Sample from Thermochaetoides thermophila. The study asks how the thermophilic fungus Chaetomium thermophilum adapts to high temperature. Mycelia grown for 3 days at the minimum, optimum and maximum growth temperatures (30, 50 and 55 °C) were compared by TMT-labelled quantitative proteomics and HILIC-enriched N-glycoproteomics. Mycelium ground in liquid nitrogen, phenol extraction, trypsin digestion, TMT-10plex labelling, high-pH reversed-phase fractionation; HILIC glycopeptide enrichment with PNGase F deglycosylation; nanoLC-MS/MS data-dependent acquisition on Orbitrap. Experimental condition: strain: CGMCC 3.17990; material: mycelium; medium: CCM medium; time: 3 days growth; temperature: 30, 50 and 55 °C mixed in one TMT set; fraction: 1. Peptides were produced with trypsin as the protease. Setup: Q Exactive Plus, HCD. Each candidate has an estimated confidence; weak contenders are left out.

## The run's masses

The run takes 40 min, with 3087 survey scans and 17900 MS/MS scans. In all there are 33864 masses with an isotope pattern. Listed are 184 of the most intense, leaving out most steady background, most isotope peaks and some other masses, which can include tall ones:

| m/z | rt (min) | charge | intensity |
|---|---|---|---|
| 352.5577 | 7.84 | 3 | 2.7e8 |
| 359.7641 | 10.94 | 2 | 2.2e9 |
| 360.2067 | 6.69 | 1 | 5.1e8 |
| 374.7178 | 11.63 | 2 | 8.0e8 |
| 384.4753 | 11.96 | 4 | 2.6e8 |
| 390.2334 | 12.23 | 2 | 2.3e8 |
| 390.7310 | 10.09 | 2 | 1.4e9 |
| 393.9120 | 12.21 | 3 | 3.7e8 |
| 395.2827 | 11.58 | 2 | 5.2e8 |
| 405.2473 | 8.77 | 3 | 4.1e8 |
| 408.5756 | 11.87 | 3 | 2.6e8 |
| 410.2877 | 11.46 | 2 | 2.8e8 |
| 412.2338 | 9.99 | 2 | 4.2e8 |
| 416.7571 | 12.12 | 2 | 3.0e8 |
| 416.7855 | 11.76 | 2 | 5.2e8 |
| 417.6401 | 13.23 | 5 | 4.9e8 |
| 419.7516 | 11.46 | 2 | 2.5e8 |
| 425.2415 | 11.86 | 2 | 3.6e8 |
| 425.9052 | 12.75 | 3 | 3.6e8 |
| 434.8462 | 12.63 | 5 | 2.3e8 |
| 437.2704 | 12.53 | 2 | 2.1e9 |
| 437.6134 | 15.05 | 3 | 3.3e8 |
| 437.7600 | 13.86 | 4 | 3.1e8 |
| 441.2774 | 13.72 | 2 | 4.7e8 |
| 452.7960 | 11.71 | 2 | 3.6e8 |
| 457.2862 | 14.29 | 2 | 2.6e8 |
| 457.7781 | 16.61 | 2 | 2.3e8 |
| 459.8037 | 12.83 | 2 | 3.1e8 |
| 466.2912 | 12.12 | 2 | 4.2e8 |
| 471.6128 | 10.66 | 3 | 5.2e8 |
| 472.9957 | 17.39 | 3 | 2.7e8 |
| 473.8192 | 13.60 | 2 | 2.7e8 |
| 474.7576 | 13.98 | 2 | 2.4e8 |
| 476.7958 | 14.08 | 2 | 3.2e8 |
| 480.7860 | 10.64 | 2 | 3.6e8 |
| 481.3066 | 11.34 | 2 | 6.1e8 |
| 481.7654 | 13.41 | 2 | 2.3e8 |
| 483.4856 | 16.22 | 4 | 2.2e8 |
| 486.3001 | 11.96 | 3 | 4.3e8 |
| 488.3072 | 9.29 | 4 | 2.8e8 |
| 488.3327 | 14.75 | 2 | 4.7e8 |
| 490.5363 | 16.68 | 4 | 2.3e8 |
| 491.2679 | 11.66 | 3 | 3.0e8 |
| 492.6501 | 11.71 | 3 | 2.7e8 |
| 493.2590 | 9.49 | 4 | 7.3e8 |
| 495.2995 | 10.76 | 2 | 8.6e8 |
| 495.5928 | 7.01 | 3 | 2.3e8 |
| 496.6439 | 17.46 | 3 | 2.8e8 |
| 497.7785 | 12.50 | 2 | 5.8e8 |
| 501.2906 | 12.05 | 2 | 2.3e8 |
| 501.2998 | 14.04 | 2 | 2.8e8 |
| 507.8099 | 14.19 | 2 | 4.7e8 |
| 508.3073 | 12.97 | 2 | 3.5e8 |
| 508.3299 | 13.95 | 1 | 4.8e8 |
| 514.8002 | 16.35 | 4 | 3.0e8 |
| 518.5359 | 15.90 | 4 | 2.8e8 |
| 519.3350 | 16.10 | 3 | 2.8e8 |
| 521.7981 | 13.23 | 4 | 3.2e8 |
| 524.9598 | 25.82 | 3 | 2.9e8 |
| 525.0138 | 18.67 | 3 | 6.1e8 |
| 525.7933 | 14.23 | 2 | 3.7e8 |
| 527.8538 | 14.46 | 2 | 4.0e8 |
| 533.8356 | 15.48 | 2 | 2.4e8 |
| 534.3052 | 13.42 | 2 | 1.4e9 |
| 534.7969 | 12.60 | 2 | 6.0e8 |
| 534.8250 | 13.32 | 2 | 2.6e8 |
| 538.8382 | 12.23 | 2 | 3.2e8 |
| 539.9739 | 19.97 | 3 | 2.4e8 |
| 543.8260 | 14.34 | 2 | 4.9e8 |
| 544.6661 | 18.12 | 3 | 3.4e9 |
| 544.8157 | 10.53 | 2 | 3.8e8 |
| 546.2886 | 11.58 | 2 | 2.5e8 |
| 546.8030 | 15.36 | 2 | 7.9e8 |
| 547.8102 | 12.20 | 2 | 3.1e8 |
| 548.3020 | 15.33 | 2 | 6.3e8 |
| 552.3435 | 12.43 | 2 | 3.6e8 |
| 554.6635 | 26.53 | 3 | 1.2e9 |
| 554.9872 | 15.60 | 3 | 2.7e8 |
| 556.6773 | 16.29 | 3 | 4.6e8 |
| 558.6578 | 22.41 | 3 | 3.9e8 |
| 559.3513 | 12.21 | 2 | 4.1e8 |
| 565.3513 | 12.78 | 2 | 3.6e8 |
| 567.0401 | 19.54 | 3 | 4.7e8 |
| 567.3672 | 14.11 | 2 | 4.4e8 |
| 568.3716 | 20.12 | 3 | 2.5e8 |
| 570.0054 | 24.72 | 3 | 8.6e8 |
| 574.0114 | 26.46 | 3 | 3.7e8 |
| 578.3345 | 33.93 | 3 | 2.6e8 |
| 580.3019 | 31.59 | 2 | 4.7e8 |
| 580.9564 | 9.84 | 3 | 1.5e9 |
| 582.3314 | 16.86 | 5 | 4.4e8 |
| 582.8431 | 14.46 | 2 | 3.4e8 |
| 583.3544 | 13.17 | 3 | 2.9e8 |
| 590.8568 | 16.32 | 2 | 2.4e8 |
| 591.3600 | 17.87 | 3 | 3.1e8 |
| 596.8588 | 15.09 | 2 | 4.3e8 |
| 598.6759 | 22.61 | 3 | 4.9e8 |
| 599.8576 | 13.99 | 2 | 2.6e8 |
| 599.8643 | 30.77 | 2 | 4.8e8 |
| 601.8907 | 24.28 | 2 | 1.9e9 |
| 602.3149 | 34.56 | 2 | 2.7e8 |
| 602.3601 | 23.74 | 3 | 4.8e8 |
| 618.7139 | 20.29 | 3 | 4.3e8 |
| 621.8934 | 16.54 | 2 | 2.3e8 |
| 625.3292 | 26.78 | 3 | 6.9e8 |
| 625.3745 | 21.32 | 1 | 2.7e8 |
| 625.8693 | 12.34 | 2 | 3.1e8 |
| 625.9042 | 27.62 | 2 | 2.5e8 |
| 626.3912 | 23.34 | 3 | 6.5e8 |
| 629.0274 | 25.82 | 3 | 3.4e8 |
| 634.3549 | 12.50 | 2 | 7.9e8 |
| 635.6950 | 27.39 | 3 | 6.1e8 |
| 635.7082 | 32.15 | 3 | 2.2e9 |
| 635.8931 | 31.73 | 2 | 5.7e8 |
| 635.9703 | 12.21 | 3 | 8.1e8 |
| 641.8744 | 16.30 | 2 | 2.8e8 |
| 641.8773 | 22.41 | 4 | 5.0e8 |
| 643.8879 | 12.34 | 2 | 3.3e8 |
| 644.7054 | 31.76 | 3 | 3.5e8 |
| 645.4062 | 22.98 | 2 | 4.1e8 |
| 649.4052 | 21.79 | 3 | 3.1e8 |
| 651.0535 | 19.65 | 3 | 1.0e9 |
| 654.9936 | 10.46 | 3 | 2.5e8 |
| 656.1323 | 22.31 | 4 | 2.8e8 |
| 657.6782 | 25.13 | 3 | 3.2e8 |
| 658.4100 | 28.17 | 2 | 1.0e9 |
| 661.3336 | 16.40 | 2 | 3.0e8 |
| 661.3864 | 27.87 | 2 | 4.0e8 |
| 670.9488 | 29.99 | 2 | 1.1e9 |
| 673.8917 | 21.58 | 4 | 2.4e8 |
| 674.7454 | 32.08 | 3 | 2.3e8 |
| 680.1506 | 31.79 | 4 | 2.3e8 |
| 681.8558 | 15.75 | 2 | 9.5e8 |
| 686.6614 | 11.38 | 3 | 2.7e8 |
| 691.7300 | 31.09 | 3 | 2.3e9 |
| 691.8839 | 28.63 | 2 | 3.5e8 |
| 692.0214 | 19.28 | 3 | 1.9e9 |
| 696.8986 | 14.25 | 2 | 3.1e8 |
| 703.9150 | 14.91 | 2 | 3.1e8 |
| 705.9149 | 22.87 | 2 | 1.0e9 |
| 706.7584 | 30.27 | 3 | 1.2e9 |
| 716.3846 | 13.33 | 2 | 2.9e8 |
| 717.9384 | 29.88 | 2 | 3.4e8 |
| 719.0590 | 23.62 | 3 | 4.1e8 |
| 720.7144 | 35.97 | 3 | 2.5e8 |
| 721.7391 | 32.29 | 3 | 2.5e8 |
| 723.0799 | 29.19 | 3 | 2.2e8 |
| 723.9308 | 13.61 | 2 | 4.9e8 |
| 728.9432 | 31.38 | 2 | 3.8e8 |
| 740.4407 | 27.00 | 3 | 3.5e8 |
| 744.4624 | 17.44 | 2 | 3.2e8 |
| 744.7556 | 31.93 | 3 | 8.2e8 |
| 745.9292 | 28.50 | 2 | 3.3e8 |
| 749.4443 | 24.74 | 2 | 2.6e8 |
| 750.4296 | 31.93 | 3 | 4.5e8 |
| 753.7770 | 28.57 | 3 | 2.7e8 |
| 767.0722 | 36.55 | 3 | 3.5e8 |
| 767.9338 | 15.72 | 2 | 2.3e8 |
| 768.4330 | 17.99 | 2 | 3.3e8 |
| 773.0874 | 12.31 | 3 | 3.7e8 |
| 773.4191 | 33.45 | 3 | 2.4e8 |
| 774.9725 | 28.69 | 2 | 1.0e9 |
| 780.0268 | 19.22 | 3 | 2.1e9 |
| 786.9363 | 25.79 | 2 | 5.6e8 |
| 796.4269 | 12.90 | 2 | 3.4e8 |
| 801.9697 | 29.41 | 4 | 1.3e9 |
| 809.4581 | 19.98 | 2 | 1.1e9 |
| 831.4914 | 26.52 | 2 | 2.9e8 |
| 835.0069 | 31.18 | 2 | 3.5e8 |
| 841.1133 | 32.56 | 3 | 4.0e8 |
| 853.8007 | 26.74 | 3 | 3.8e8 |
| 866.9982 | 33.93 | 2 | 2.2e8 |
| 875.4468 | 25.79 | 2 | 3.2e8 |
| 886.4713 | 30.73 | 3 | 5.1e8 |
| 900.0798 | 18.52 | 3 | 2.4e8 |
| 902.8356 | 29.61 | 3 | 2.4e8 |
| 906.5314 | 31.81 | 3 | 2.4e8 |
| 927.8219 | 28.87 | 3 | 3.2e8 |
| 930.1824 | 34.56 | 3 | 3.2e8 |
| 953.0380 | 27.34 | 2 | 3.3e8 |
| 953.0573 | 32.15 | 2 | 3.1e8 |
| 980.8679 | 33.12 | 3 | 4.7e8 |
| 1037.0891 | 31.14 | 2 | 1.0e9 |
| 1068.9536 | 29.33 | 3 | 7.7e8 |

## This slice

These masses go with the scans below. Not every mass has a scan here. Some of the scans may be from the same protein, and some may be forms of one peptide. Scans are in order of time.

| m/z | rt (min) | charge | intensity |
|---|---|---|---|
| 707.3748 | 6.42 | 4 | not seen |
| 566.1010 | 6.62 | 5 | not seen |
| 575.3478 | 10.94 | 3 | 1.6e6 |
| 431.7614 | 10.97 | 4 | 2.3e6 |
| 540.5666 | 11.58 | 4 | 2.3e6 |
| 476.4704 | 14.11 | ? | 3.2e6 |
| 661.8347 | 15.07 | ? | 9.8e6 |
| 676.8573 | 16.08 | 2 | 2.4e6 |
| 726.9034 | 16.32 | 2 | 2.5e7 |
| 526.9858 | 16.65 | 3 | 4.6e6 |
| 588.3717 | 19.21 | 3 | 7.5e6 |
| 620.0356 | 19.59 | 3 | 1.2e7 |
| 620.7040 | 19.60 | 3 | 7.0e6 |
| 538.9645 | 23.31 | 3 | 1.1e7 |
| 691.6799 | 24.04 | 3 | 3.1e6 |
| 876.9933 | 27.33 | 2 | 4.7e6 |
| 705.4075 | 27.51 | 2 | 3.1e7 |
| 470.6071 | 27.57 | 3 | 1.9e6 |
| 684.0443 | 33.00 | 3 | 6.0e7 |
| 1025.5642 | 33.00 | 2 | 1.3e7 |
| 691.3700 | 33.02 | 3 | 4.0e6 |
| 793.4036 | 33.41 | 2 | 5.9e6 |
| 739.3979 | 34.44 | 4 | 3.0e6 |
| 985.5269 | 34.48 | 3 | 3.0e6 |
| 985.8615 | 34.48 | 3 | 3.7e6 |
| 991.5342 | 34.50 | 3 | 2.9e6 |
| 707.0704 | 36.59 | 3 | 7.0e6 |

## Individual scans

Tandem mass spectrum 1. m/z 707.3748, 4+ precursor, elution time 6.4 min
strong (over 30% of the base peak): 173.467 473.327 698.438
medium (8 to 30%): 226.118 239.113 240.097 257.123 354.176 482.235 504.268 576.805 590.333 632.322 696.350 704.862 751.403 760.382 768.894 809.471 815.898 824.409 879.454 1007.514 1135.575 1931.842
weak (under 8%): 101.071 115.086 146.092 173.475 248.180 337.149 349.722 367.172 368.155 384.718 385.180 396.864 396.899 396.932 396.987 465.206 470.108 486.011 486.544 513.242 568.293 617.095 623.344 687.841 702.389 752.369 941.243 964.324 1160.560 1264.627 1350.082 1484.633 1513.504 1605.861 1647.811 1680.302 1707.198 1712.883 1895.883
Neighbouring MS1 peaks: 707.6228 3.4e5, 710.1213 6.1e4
Match: [TMT6plex]-HQQQQQQQQQQPQQQPQPK[TMT6plex], probability 99%
Protein: PHD-type domain-containing protein (CTHT_0034950, G0S6H6, Chaetomium thermophilum)
Annotated peaks: y2 (473.327), y4 (698.438), y4 2+ (349.722), y8 2+ (590.333), b3 (623.344), b4 (751.403), b5 (879.454), b6 (1007.514), b6 2+ (504.268), b7 (1135.575), b7 2+ (568.293), b8 2+ (632.322), b9 2+ (696.350), b10 2+ (760.382), b11 (1647.811), b11 2+ (824.409), y5-NH3 (809.471), b9-NH3 2+ (687.841), b11-NH3 2+ (815.898), int QP (226.118), int QQ (257.123), int QQP (354.176), int QQQ (385.180), int QQQP (482.235), int QQQQ (513.242), imm(Q) (101.071)

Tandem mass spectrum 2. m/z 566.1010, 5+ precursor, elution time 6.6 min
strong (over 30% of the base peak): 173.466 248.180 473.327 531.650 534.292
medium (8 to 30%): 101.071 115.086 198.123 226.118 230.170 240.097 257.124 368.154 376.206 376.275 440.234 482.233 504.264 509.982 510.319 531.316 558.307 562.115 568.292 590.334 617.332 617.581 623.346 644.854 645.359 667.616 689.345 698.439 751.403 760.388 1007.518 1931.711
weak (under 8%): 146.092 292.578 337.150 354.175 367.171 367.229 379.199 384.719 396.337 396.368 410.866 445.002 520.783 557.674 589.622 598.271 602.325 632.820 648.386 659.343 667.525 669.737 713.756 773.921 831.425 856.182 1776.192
The same neutral mass as scan 1, at another charge and at about the same time. Shared peaks include that scan's b3, b4, b6, b6 2+, b7 2+, y2, y4 and y8 2+.
Match: [TMT6plex]-HQQQQQQQQQQPQQQPQPK[TMT6plex], probability 99%
Protein: PHD-type domain-containing protein (CTHT_0034950, G0S6H6, Chaetomium thermophilum)
Annotated peaks: y1 (376.275), y2 (473.327), y4 (698.439), y8 2+ (590.334), b1 (367.229), b3 (623.346), b4 (751.403), b4 2+ (376.206), b5 2+ (440.234), b6 (1007.518), b6 2+ (504.264), b7 2+ (568.292), int QQP (354.175), int QQQP (482.233), imm(Q) (101.071), whole tag (230.170)

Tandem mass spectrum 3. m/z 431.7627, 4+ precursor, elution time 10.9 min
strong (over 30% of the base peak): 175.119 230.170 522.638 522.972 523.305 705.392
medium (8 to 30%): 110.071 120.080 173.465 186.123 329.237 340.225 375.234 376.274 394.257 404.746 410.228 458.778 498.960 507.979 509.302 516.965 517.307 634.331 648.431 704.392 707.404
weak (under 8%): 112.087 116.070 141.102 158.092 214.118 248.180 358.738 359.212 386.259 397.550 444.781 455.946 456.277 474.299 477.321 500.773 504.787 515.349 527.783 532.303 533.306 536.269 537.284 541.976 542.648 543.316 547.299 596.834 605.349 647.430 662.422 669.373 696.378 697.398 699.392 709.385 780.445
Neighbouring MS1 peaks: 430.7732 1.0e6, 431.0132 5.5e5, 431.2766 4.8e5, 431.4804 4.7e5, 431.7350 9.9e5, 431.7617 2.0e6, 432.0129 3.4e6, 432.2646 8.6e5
Match: [TMT6plex]-EK[TMT6plex]AEEFK[TMT6plex]R, probability 95%
Protein: GPN-loop GTPase (CTHT_0035930, G0S728, Chaetomium thermophilum)
Annotated peaks: y1 (175.119), y3 2+ (340.225), y4 2+ (404.746), y6 2+ (504.787), y7 3+ (455.946), b1 (359.212), b2 2+ (358.738), b3 2+ (394.257), b4 2+ (458.778), b6 2+ (596.834), b7 3+ (517.307), y1-NH3 (158.092), y2-NH3 (515.349), y3-NH3 (662.422), imm(R-NH3) (112.087), imm(F) (120.080), whole tag (230.170), y7 3+ isotope (456.277)

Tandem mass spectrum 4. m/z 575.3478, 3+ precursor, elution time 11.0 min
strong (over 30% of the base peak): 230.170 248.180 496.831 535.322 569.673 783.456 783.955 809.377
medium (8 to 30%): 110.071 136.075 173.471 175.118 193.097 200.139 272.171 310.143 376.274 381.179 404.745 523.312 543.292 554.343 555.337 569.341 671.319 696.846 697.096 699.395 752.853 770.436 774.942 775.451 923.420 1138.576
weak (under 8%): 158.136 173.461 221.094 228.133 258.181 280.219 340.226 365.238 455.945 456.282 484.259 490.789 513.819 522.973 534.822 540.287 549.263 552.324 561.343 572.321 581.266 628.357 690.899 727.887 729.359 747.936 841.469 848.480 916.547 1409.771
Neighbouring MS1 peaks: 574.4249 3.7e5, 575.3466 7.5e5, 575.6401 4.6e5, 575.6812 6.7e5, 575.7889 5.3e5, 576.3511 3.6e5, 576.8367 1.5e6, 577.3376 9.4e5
Match: no confident match

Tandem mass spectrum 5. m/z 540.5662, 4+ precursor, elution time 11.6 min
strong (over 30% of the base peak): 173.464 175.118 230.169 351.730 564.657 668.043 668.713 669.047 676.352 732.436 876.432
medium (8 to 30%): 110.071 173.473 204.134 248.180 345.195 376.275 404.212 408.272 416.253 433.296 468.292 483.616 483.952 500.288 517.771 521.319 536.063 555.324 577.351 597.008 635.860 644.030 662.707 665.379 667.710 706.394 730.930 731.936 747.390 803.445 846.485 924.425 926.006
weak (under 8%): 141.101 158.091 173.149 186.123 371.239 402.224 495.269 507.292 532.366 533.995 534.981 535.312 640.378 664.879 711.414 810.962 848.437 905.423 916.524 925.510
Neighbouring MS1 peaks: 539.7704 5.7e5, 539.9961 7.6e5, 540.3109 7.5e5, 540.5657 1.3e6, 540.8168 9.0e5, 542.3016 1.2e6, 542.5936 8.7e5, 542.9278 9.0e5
Match: [TMT6plex]-EK[TMT6plex]DK[TMT6plex]EMATAPPVR, probability 80%
Protein: Uncharacterized protein (CTHT_0059960, G0SEW7, Chaetomium thermophilum), if the peptide is right
Annotated peaks: y1 (175.118), y3 (371.239), y3 2+ (186.123), y4 (468.292), y6 (640.378), y7 (711.414), y10 2+ (664.879), b3 2+ (416.253), b6 3+ (483.616), b7 3+ (507.292), b8 2+ (810.962), b9 2+ (846.485), b9 3+ (564.657), b10 3+ (597.008), y1-NH3 (158.091), precursor-H2O 4+ (536.063), whole tag (230.169), b6 3+ isotope (483.952), y10 2+ isotope (665.379)

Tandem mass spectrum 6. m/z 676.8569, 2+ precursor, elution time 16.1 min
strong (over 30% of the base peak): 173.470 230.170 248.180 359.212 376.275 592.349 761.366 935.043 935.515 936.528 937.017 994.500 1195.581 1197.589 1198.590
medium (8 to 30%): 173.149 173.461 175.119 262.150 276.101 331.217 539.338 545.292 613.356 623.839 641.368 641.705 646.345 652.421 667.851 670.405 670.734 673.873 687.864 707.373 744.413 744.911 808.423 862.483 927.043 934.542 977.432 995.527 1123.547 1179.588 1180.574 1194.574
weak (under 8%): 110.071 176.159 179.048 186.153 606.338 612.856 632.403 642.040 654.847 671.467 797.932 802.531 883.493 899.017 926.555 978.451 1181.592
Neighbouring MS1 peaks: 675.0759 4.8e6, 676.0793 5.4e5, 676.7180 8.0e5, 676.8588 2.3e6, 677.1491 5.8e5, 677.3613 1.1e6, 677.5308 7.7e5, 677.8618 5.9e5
Match: [TMT6plex]-EWTDSEK[TMT6plex], probability 98%
Protein: Vesicular-fusion protein SEC18 (CTHT_0006660, G0RYH0, Chaetomium thermophilum)
Annotated peaks: y1 (376.275), y3 (592.349), y4 (707.373), y5 (808.423), y6 (994.500), b1 (359.212), b2 (545.292), b3 (646.345), b4 (761.366), b6 (977.432), a1 (331.217), precursor-H2O 2+ (667.851), whole tag (230.170)

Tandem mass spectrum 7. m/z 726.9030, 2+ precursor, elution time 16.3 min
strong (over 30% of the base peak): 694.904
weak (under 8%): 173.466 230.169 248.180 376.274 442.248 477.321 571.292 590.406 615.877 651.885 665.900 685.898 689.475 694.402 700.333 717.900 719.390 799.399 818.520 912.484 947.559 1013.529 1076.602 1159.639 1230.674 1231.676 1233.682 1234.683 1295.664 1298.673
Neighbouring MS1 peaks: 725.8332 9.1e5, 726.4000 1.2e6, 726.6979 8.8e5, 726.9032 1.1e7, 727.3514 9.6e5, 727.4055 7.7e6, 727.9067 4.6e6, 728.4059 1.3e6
Match: [TMT6plex]-M[Oxidation]EEEVLTK[TMT6plex], probability 90%
Protein: Phosphoribosylaminoimidazole carboxylase (CTHT_0054820, G0SBU5, Chaetomium thermophilum)
Annotated peaks: y1 (376.274), y2 (477.321), y3 (590.406), y4 (689.475), y5 (818.520), y6 (947.559), y7 (1076.602), b2-CH4SO (442.248), b3-CH4SO (571.292), b4-CH4SO (700.333), b5-CH4SO (799.399), b6-CH4SO (912.484), b7-CH4SO (1013.529), precursor-CH4SO 2+ (694.904), precursor-H2O 2+ (717.900), whole tag (230.169)

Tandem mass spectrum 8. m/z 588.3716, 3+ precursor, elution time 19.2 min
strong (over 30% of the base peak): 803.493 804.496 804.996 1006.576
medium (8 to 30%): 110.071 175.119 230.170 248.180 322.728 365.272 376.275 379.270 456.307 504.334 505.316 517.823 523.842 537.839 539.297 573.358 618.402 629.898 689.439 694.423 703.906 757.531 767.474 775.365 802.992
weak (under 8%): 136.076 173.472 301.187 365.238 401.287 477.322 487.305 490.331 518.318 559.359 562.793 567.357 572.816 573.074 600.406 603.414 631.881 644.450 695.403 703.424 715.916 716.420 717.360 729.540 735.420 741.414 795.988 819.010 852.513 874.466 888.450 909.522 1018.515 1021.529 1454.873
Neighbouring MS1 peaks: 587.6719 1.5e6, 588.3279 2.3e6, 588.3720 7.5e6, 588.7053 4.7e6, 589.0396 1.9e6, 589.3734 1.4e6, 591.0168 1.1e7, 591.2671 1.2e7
Match: [TMT6plex]-GK[TMT6plex]IPGYALEK[TMT6plex], probability 99%
Protein: 3-hydroxy-3-methylglutaryl coenzyme A reductase (CTHT_0055290, G0SBZ0, Chaetomium thermophilum)
Annotated peaks: y1 (376.275), y2 (505.316), y3 (618.402), y4 (689.439), y6 (909.522), y7 (1006.576), b2 (644.450), b2 2+ (322.728), b3 (757.531), b3 2+ (379.270), b5 2+ (456.307), b6 2+ (537.839), b7 2+ (573.358), b8 2+ (629.898), b9 2+ (694.423), y2-H2O (487.305), a3 (729.540), imm(Y) (136.076), whole tag (230.170)

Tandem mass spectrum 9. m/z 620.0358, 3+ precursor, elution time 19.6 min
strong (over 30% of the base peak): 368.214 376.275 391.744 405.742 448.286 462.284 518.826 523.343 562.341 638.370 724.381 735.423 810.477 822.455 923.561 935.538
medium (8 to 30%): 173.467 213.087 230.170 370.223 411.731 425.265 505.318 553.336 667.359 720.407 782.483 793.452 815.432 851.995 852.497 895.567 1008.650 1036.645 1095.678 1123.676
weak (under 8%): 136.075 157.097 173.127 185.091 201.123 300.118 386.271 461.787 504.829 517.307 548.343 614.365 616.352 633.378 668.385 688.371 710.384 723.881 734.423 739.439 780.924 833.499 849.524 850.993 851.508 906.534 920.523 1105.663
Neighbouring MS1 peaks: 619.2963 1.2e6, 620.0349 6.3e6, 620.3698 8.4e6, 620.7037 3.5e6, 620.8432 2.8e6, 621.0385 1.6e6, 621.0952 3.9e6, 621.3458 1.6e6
Match: [TMT6plex]-RPAANAIISPDFK[TMT6plex], probability 99%
Protein: Vesicular-fusion protein SEC18 (CTHT_0006660, G0RYH0, Chaetomium thermophilum)
Annotated peaks: y1 (376.275), y2 (523.343), y3 (638.370), y4 (735.423), y4 2+ (368.214), y5 (822.455), y5 2+ (411.731), y6 (935.538), b1 (386.271), b5 (739.439), b5 2+ (370.223), b6 (810.477), b6 2+ (405.742), b7 (923.561), b7 2+ (462.284), b8 (1036.645), b8 2+ (518.826), b9 (1123.676), b9 2+ (562.341), b11 2+ (668.385), b6-NH3 (793.452), b7-NH3 (906.534), b9-H2O (1105.663), b9-H2O 2+ (553.336), a6 (782.483), a7 (895.567), a8 (1008.650), a9 (1095.678), precursor-NH3 3+ (614.365), int SP-CO (157.097), int IS-CO (173.127), int SP (185.091), int IS (201.123), int PD (213.087), int SPD (300.118), whole tag (230.170)

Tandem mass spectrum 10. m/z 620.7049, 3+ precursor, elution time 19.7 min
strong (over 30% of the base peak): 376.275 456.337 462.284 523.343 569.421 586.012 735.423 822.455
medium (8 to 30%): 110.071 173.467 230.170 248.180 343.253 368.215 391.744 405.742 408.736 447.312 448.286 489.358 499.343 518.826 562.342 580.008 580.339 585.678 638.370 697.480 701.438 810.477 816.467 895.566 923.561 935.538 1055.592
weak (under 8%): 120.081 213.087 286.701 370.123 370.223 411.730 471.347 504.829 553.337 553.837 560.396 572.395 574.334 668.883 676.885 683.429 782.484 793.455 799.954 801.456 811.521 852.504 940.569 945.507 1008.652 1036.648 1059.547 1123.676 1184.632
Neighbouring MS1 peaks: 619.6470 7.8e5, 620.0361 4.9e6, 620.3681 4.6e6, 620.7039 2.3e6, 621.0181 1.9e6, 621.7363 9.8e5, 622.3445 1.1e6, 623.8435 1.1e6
Match: [TMT6plex]-RPAANAIISPDFK[TMT6plex] as its M+2 isotope, probability 99%
Protein: Vesicular-fusion protein SEC18 (CTHT_0006660, G0RYH0, Chaetomium thermophilum)
Annotated peaks: y1 (376.275), y2 (523.343), y3 (638.370), y4 (735.423), y4 2+ (368.215), y5 (822.455), y5 2+ (411.730), y6 (935.538), b5 2+ (370.223), b6 (810.477), b6 2+ (405.742), b7 (923.561), b7 2+ (462.284), b8 (1036.648), b8 2+ (518.826), b9 (1123.676), b9 2+ (562.342), b6-NH3 (793.455), b9-H2O 2+ (553.337), a6 (782.484), a7 (895.566), a8 (1008.652), int PD (213.087), imm(F) (120.081), whole tag (230.170), b9-H2O 2+ isotope (553.837)

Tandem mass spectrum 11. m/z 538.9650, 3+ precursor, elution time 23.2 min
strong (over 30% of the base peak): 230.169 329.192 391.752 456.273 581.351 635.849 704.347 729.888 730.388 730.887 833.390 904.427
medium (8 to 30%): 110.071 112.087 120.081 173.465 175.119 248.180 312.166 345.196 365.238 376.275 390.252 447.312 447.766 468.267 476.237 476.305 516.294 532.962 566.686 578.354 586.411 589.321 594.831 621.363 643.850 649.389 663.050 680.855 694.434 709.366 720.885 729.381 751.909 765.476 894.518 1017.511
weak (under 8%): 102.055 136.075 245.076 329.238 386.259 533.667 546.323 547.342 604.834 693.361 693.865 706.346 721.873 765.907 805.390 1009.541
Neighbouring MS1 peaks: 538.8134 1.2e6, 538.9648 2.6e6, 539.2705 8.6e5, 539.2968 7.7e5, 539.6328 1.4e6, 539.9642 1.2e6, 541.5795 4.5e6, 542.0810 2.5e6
Match: [TMT6plex]-DMIDEALLRPGR, probability 99%
Protein: Vesicular-fusion protein SEC18 (CTHT_0006660, G0RYH0, Chaetomium thermophilum)
Annotated peaks: y1 (175.119), y3 (329.192), y7 2+ (391.752), y8 2+ (456.273), y11 2+ (635.849), b1 (345.196), b2 (476.237), b3 (589.321), b4 (704.347), b5 (833.390), b6 (904.427), b7 (1017.511), b9 2+ (643.850), b11 2+ (720.885), y3-NH3 (312.166), y4-NH3 (468.267), y5-NH3 (581.351), y6-NH3 (694.434), y7-NH3 (765.476), y8-NH3 (894.518), y9-NH3 (1009.541), a5 (805.390), precursor-H2O 3+ (532.962), int DE (245.076), imm(E) (102.055), imm(R-NH3) (112.087), whole tag (230.169)

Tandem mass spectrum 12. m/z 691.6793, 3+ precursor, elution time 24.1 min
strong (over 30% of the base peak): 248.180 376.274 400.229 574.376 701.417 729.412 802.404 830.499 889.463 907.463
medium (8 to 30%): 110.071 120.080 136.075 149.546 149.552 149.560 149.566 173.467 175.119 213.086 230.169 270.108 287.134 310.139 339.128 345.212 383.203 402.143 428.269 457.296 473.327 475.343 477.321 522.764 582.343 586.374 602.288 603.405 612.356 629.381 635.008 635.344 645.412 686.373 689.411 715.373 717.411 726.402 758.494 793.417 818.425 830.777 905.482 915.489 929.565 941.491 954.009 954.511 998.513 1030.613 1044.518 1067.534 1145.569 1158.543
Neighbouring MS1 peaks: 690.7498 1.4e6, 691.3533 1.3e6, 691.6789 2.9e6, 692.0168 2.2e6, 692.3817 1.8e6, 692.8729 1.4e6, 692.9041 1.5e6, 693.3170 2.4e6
Match: [TMT6plex]-PTPGFPDGC[Carbamidomethyl]ISLSDPQR, probability 99%
Protein: Vesicular-fusion protein SEC18 (CTHT_0006660, G0RYH0, Chaetomium thermophilum)
Annotated peaks: y1 (175.119), y3 (400.229), y5 (602.288), y6 (715.373), y7 (802.404), y8 (915.489), b2 (428.269), b4 (582.343), b5 (729.412), b7 (941.491), b8 (998.513), b9 (1158.543), y3-NH3 (383.203), a5 (701.417), int PDG (270.108), imm(F) (120.080), whole tag (230.169)

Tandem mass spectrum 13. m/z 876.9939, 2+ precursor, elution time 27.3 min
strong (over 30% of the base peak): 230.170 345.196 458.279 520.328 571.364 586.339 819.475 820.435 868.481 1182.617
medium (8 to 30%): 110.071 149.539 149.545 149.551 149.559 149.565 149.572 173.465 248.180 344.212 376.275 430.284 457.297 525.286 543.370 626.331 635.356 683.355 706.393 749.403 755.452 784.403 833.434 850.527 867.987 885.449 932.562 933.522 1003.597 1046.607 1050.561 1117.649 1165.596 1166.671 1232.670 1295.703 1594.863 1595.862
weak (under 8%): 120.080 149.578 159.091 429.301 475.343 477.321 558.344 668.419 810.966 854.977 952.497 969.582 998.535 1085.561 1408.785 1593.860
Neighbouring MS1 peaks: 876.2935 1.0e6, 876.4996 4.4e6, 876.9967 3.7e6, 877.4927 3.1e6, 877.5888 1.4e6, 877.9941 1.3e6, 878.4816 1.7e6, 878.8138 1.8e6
Match: [TMT6plex]-NLEYAILADGSK[TMT6plex] as its M+1 isotope, probability 90%
Protein: Putative FAD binding protein (CTHT_0038400, G0S8K4, Chaetomium thermophilum)
Annotated peaks: y1 (376.275), y3 (520.328), y4 (635.356), y5 (706.393), y6 (819.475), y7 (932.562), y8 (1003.597), y9 (1166.671), y10 (1295.703), y11 (1408.785), b1 (344.212), b2 (457.297), b3 (586.339), b4 (749.403), b5 (820.435), b6 (933.522), b7 (1046.607), b8 (1117.649), b9 (1232.670), a2 (429.301), a3 (558.344), precursor-NH3 2+ (867.987), whole tag (230.170), precursor-NH3 2+ isotope (868.481)

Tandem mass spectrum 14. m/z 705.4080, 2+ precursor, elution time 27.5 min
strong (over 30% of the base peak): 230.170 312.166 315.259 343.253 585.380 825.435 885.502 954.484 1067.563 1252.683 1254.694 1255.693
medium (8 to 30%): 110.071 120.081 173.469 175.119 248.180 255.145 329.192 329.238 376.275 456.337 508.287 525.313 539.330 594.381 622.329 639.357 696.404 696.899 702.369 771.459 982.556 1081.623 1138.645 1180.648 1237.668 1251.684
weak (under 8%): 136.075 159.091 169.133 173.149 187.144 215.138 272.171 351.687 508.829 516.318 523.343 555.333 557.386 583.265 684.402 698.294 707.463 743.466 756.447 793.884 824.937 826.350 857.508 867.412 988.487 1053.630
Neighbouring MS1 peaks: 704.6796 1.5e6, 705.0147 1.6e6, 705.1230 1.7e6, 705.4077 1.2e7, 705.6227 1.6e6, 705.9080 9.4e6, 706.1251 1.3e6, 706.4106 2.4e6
Match: [TMT6plex]-IIEWNPVGPR, probability 99%
Protein: Vesicular-fusion protein SEC18 (CTHT_0006660, G0RYH0, Chaetomium thermophilum)
Annotated peaks: y1 (175.119), y2 (272.171), y3 (329.192), y5 (525.313), y6 (639.357), y7 (825.435), y8 (954.484), y9 (1067.563), b1 (343.253), b2 (456.337), b3 (585.380), b4 (771.459), b5 (885.502), b6 (982.556), b7 (1081.623), b8 (1138.645), y2-NH3 (255.145), y3-NH3 (312.166), y5-NH3 (508.287), y6-NH3 (622.329), a1 (315.259), a3 (557.386), a4 (743.466), a5 (857.508), a7 (1053.630), precursor-H2O 2+ (696.404), precursor-NH3 2+ (696.899), imm(W) (159.091), whole tag (230.170)

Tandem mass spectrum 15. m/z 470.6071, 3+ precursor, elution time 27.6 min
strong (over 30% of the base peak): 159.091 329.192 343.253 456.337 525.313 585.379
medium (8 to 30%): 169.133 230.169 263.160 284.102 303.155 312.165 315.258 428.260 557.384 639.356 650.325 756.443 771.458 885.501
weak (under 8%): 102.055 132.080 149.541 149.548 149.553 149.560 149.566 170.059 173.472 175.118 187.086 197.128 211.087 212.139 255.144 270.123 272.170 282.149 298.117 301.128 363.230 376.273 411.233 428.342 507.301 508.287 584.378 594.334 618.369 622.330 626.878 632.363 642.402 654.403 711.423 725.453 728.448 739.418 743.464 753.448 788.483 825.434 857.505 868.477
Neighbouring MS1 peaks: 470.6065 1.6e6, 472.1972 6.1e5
Same neutral mass as scan 14, at another charge and at about the same time. Shared peaks include that scan's b4, b5, y1, y2, y3, y5, y6 and y7.
Match: [TMT6plex]-IIEWNPVGPR, probability 99%
Protein: Vesicular-fusion protein SEC18 (CTHT_0006660, G0RYH0, Chaetomium thermophilum)
Annotated peaks: y1 (175.118), y2 (272.170), y3 (329.192), y4 (428.260), y5 (525.313), y5 2+ (263.160), y6 (639.356), y7 (825.434), b1 (343.253), b2 (456.337), b3 (585.379), b4 (771.458), b5 (885.501), y2-NH3 (255.144), y3-NH3 (312.165), y4-NH3 (411.233), y5-NH3 (508.287), y6-NH3 (622.330), b4-H2O (753.448), b5-NH3 (868.477), a1 (315.258), a2 (428.342), a3 (557.384), a4 (743.464), a5 (857.505), int PV-CO (169.133), int PV (197.128), int WN (301.128), imm(E) (102.055), imm(W) (159.091), whole tag (230.169)

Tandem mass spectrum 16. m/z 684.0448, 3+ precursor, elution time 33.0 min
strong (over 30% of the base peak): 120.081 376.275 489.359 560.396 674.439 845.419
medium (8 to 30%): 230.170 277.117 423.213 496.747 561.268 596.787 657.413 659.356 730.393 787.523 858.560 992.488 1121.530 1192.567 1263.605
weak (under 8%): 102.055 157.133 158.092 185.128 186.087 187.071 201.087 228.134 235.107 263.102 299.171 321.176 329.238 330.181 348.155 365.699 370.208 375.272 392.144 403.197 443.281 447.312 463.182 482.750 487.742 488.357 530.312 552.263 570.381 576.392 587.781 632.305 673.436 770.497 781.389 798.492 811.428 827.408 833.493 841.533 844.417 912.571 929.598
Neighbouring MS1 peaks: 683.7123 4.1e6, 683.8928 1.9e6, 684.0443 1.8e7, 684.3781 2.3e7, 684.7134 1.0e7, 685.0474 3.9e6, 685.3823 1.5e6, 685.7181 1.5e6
Match: [TMT6plex]-VNSEADFEAAINALK[TMT6plex], probability 99%
Protein: Phosphoribosylaminoimidazole carboxylase (CTHT_0054820, G0SBU5, Chaetomium thermophilum)
Annotated peaks: y1 (376.275), y2 (489.359), y3 (560.396), y4 (674.439), y5 (787.523), y6 (858.560), y7 (929.598), b1 (329.238), b2 (443.281), b3 (530.312), b4 (659.356), b5 (730.393), b6 (845.419), b7 (992.488), b8 (1121.530), b9 (1192.567), b10 (1263.605), y4-NH3 (657.413), y5-NH3 (770.497), y6-NH3 (841.533), y7-NH3 (912.571), b6-H2O (827.408), int AI-CO (157.133), int NA-CO (158.092), int AI (185.128), int NA (186.087), int AD (187.071), int EA (201.087), int IN (228.134), int DF-CO (235.107), int DF (263.102), int FE (277.117), int AIN (299.171), int FEA (348.155), int AAIN (370.208), int DFE (392.144), int EADF (463.182), imm(E) (102.055), imm(F) (120.081), whole tag (230.170)

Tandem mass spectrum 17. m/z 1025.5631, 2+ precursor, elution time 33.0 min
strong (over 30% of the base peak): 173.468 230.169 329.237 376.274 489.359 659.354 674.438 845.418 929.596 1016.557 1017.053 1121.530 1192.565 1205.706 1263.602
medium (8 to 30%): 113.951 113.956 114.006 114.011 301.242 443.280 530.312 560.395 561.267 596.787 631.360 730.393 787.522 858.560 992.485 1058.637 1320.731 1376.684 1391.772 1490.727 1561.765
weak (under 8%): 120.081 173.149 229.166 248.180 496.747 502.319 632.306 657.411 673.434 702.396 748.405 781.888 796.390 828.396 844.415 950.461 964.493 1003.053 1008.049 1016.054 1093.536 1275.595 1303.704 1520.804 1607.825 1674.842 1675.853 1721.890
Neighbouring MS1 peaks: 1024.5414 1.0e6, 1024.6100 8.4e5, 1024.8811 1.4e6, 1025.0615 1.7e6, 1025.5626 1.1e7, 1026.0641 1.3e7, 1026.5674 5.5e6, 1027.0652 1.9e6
Same neutral mass as scan 16, in a different charge state and at about the same time. Recurring here: that scan's b10, y1, y2, y3, y4, y5, y6 and y7.
Match: [TMT6plex]-VNSEADFEAAINALK[TMT6plex], probability 99%
Protein: Phosphoribosylaminoimidazole carboxylase (CTHT_0054820, G0SBU5, Chaetomium thermophilum)
Annotated peaks: y1 (376.274), y2 (489.359), y3 (560.395), y4 (674.438), y5 (787.522), y6 (858.560), y7 (929.596), y8 (1058.637), y9 (1205.706), y10 (1320.731), y11 (1391.772), y12 (1520.804), y14 (1721.890), b1 (329.237), b2 (443.280), b3 (530.312), b4 (659.354), b5 (730.393), b6 (845.418), b7 (992.485), b8 (1121.530), b9 (1192.565), b10 (1263.602), b11 (1376.684), b12 (1490.727), b13 (1561.765), b14 (1674.842), y4-NH3 (657.411), y10-NH3 (1303.704), b6-NH3 (828.396), a1 (301.242), a3 (502.319), a4 (631.360), a5 (702.396), a7 (964.493), a8 (1093.536), precursor-H2O 2+ (1016.557), precursor-NH3 2+ (1017.053), imm(F) (120.081), whole tag (230.169), b14 isotope (1675.853)

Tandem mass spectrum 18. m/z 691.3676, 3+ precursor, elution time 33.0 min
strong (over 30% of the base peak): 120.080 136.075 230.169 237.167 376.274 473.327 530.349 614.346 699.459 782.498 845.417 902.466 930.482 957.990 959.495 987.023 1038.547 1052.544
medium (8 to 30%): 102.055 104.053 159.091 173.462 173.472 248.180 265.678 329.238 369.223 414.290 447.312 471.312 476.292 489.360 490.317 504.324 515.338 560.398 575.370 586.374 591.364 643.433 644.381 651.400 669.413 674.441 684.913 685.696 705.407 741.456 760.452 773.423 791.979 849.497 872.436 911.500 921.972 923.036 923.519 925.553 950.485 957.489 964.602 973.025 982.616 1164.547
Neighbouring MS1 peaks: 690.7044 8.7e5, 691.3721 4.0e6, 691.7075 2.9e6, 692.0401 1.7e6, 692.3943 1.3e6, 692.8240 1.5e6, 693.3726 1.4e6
Match: [TMT6plex]-VNSEADFEAAINALK[TMT6plex], carrying a sodium ion in place of a proton (+21.982 Da) at an undetermined site, probability 35%
Protein: Phosphoribosylaminoimidazole carboxylase (CTHT_0054820, G0SBU5, Chaetomium thermophilum), if the peptide is right
Annotated peaks: y1 (376.274), y2 (489.360), y3 (560.398), y4 (674.441), y9 2+ (614.346), y14 2+ (872.436), b1 (329.238), b6 (845.417), precursor-NH3 3+ (685.696), imm(E) (102.055), imm(F) (120.080), whole tag (230.169)

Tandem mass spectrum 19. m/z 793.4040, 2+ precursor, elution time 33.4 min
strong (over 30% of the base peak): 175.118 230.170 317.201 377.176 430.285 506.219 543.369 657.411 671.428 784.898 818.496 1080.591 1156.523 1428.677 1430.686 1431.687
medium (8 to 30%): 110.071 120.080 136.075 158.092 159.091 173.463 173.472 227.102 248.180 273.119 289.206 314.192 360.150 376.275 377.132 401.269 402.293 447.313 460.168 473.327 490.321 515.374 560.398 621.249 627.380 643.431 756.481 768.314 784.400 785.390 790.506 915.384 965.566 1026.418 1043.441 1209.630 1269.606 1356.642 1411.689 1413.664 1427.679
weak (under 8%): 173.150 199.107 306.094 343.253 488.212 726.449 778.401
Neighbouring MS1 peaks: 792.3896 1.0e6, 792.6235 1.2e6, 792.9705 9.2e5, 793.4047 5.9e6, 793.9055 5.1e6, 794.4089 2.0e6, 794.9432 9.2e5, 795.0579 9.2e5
Match: [TMT6plex]-SLLQFFDESDR, probability 99%
Protein: Non-structural maintenance of chromosomes element 4 (CTHT_0013230, G0S1D7, Chaetomium thermophilum)
Annotated peaks: y1 (175.118), y3 (377.176), y4 (506.219), y5 (621.249), y6 (768.314), y7 (915.384), y8 (1043.441), y9 (1156.523), y10 (1269.606), b1 (317.201), b2 (430.285), b3 (543.369), b4 (671.428), b5 (818.496), b6 (965.566), b7 (1080.591), b8 (1209.630), b10 (1411.689), y1-NH3 (158.092), y2-NH3 (273.119), y3-NH3 (360.150), y4-H2O (488.212), y8-NH3 (1026.418), a1 (289.206), a2 (402.293), a3 (515.374), a4 (643.431), a5 (790.506), precursor-H2O 2+ (784.400), precursor-NH3 2+ (784.898), imm(F) (120.080), whole tag (230.170)

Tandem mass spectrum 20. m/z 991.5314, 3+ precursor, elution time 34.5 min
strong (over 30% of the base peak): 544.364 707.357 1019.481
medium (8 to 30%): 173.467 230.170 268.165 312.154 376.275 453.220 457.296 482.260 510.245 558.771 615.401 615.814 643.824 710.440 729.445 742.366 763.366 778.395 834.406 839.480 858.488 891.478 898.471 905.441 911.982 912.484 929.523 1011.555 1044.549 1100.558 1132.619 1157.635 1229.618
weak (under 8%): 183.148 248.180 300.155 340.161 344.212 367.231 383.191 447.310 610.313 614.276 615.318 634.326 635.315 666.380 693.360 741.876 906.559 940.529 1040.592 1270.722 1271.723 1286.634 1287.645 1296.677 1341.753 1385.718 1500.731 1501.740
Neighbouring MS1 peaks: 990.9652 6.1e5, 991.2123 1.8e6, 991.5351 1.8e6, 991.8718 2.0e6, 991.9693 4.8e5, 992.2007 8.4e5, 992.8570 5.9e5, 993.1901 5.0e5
Match: [TMT6plex]-MLC[Carbamidomethyl]EAANP[Oxidation]LGVDIAILDAENAPAK[TMT6plex] as its M+2 isotope, probability 99%
Protein: Phosphoribosylaminoimidazole carboxylase (CTHT_0054820, G0SBU5, Chaetomium thermophilum)
Annotated peaks: y1 (376.275), y2 (447.310), y3 (544.364), y4 (615.401), y5 (729.445), y6 (858.488), y7 (929.523), y8 (1044.549), y9 (1157.635), y10 (1270.722), y11 (1341.753), b3 (634.326), b4 (763.366), b5 (834.406), b6 (905.441), b7 (1019.481), y23-H2O 2+ (1296.677), int DIA (300.155), whole tag (230.170), y10 isotope (1271.723)

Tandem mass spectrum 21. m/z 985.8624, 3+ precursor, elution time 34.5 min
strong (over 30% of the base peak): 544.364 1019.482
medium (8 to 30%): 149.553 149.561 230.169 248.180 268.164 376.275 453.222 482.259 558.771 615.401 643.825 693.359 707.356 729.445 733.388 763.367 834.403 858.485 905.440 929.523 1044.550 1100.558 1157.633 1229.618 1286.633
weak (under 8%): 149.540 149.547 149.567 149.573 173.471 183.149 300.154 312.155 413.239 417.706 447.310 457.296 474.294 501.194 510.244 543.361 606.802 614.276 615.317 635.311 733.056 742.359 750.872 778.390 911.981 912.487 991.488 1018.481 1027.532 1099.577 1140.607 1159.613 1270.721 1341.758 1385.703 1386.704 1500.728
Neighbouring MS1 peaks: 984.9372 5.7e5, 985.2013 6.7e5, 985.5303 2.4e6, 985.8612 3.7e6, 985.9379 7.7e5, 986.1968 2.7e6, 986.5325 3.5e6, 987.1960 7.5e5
Match: [TMT6plex]-MLC[Carbamidomethyl]EAANPLGVDIAILDAENAPAK[TMT6plex] as its M+1 isotope, probability 99%
Protein: Phosphoribosylaminoimidazole carboxylase (CTHT_0054820, G0SBU5, Chaetomium thermophilum)
Annotated peaks: y1 (376.275), y2 (447.310), y3 (544.364), y4 (615.401), y5 (729.445), y6 (858.485), y7 (929.523), y8 (1044.550), y9 (1157.633), y10 (1270.721), y11 (1341.758), b2 (474.294), b4 (763.367), b5 (834.403), b6 (905.440), b7 (1019.482), b9 (1229.618), b10 (1286.633), b11 (1385.703), b12 (1500.728), y8-NH3 (1027.532), y9-NH3 (1140.607), a7 (991.488), int PLG (268.164), int DIA (300.154), int DIAI (413.239), int PLGVD (482.259), whole tag (230.169), b11 isotope (1386.704)

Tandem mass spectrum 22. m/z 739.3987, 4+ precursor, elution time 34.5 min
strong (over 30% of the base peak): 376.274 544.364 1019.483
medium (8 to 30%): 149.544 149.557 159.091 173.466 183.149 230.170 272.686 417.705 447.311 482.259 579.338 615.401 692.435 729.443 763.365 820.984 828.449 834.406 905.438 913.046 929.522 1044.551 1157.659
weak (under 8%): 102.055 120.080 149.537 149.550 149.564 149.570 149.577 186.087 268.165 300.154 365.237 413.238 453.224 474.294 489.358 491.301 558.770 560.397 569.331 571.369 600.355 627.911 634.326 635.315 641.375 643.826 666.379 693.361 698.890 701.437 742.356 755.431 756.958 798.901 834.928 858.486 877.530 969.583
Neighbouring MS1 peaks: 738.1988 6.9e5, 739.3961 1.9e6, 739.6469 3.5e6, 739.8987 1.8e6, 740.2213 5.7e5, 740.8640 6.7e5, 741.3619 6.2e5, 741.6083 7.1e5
Match: [TMT6plex]-MLC[Carbamidomethyl]EAANPLGVDIAILDAENAPAK[TMT6plex], probability 99%
Protein: Phosphoribosylaminoimidazole carboxylase (CTHT_0054820, G0SBU5, Chaetomium thermophilum)
Annotated peaks: y1 (376.274), y2 (447.311), y3 (544.364), y3 2+ (272.686), y4 (615.401), y5 (729.443), y6 (858.486), y7 (929.522), y8 (1044.551), b2 (474.294), b3 (634.326), b4 (763.365), b5 (834.406), b6 (905.438), b7 (1019.483), int AN (186.087), int PLG (268.165), int DIA (300.154), int DIAI (413.238), int PLGVD (482.259), imm(E) (102.055), whole tag (230.170)

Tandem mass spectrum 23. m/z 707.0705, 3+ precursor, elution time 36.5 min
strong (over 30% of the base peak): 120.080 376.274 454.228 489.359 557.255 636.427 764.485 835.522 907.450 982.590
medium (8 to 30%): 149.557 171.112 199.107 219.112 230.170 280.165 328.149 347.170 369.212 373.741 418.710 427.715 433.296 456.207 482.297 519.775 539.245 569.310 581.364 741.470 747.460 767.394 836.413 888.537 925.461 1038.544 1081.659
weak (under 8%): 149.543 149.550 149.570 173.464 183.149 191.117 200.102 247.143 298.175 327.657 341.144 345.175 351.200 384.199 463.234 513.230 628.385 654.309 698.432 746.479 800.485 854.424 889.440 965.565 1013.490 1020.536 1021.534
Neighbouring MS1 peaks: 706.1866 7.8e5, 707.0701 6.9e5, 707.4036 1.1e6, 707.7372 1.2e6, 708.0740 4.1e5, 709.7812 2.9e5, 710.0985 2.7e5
Match: no peptide assigned

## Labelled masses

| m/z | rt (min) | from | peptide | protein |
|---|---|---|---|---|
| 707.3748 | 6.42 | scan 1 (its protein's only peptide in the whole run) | [TMT6plex]-HQQQQQQQQQQPQQQPQPK[TMT6plex] | PHD-type domain-containing protein (G0S6H6) (rests on one peptide) |
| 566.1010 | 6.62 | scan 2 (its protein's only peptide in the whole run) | [TMT6plex]-HQQQQQQQQQQPQQQPQPK[TMT6plex] | PHD-type domain-containing protein (G0S6H6) (rests on one peptide) |
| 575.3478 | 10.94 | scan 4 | unassigned | - |
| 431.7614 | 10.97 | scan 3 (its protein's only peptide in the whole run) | [TMT6plex]-EK[TMT6plex]AEEFK[TMT6plex]R | GPN-loop GTPase (G0S728) (rests on one peptide) |
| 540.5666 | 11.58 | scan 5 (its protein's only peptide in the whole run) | [TMT6plex]-EK[TMT6plex]DK[TMT6plex]EMATAPPVR (uncertain) | Uncharacterized protein (G0SEW7), if the peptide is right (rests on one peptide) |
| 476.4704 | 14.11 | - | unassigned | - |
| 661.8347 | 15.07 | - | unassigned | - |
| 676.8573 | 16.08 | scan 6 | [TMT6plex]-EWTDSEK[TMT6plex] | Vesicular-fusion protein SEC18 (G0RYH0) |
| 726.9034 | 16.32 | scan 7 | [TMT6plex]-M[Oxidation]EEEVLTK[TMT6plex] | Phosphoribosylaminoimidazole carboxylase (G0SBU5) |
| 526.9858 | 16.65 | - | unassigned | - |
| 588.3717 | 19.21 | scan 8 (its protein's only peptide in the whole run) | [TMT6plex]-GK[TMT6plex]IPGYALEK[TMT6plex] | 3-hydroxy-3-methylglutaryl coenzyme A reductase (G0SBZ0) (rests on one peptide) |
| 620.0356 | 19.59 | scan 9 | [TMT6plex]-RPAANAIISPDFK[TMT6plex] | Vesicular-fusion protein SEC18 (G0RYH0) |
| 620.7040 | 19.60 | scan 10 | [TMT6plex]-RPAANAIISPDFK[TMT6plex] as its M+2 isotope | Vesicular-fusion protein SEC18 (G0RYH0) |
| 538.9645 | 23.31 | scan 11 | [TMT6plex]-DMIDEALLRPGR | Vesicular-fusion protein SEC18 (G0RYH0) |
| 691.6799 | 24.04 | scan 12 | [TMT6plex]-PTPGFPDGC[Carbamidomethyl]ISLSDPQR | Vesicular-fusion protein SEC18 (G0RYH0) |
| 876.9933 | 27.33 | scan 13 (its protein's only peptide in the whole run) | [TMT6plex]-NLEYAILADGSK[TMT6plex] as its M+1 isotope | Putative FAD binding protein (G0S8K4) (rests on one peptide) |
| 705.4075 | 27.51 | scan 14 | [TMT6plex]-IIEWNPVGPR | Vesicular-fusion protein SEC18 (G0RYH0) |
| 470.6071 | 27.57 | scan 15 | [TMT6plex]-IIEWNPVGPR | Vesicular-fusion protein SEC18 (G0RYH0) |
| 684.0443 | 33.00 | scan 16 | [TMT6plex]-VNSEADFEAAINALK[TMT6plex] | Phosphoribosylaminoimidazole carboxylase (G0SBU5) |
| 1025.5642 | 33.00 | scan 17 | [TMT6plex]-VNSEADFEAAINALK[TMT6plex] | Phosphoribosylaminoimidazole carboxylase (G0SBU5) |
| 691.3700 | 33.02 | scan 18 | [TMT6plex]-VNSEADFEAAINALK[TMT6plex] + a sodium ion in place of a proton (+21.982 Da) (site open) (only a guess) | Phosphoribosylaminoimidazole carboxylase (G0SBU5), if the peptide is right |
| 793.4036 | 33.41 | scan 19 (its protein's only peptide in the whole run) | [TMT6plex]-SLLQFFDESDR | Non-structural maintenance of chromosomes element 4 (G0S1D7) (rests on one peptide) |
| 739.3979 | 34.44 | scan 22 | [TMT6plex]-MLC[Carbamidomethyl]EAANPLGVDIAILDAENAPAK[TMT6plex] | Phosphoribosylaminoimidazole carboxylase (G0SBU5) |
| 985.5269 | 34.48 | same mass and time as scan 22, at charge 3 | [TMT6plex]-MLC[Carbamidomethyl]EAANPLGVDIAILDAENAPAK[TMT6plex] | Phosphoribosylaminoimidazole carboxylase (G0SBU5) |
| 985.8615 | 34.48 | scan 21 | [TMT6plex]-MLC[Carbamidomethyl]EAANPLGVDIAILDAENAPAK[TMT6plex] as its M+1 isotope | Phosphoribosylaminoimidazole carboxylase (G0SBU5) |
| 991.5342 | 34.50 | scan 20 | [TMT6plex]-MLC[Carbamidomethyl]EAANP[Oxidation]LGVDIAILDAENAPAK[TMT6plex] as its M+2 isotope | Phosphoribosylaminoimidazole carboxylase (G0SBU5) |
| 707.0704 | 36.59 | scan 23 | unassigned | - |

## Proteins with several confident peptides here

- Scans 6, 9, 10, 11, 12, 14 and 15: 5 peptides of Vesicular-fusion protein SEC18 (CTHT_0006660, G0RYH0, Chaetomium thermophilum). These scans cover residues 176-192, 328-340, 504-515, 734-743 and 849-855 of its 900 residues.
- Scans 7, 16, 17, 20, 21 and 22: 3 peptides of Phosphoribosylaminoimidazole carboxylase (CTHT_0054820, G0SBU5, Chaetomium thermophilum). These scans cover residues 20-43, 177-191 and 587-594 of its 614 residues. Scan 18 may belong here too.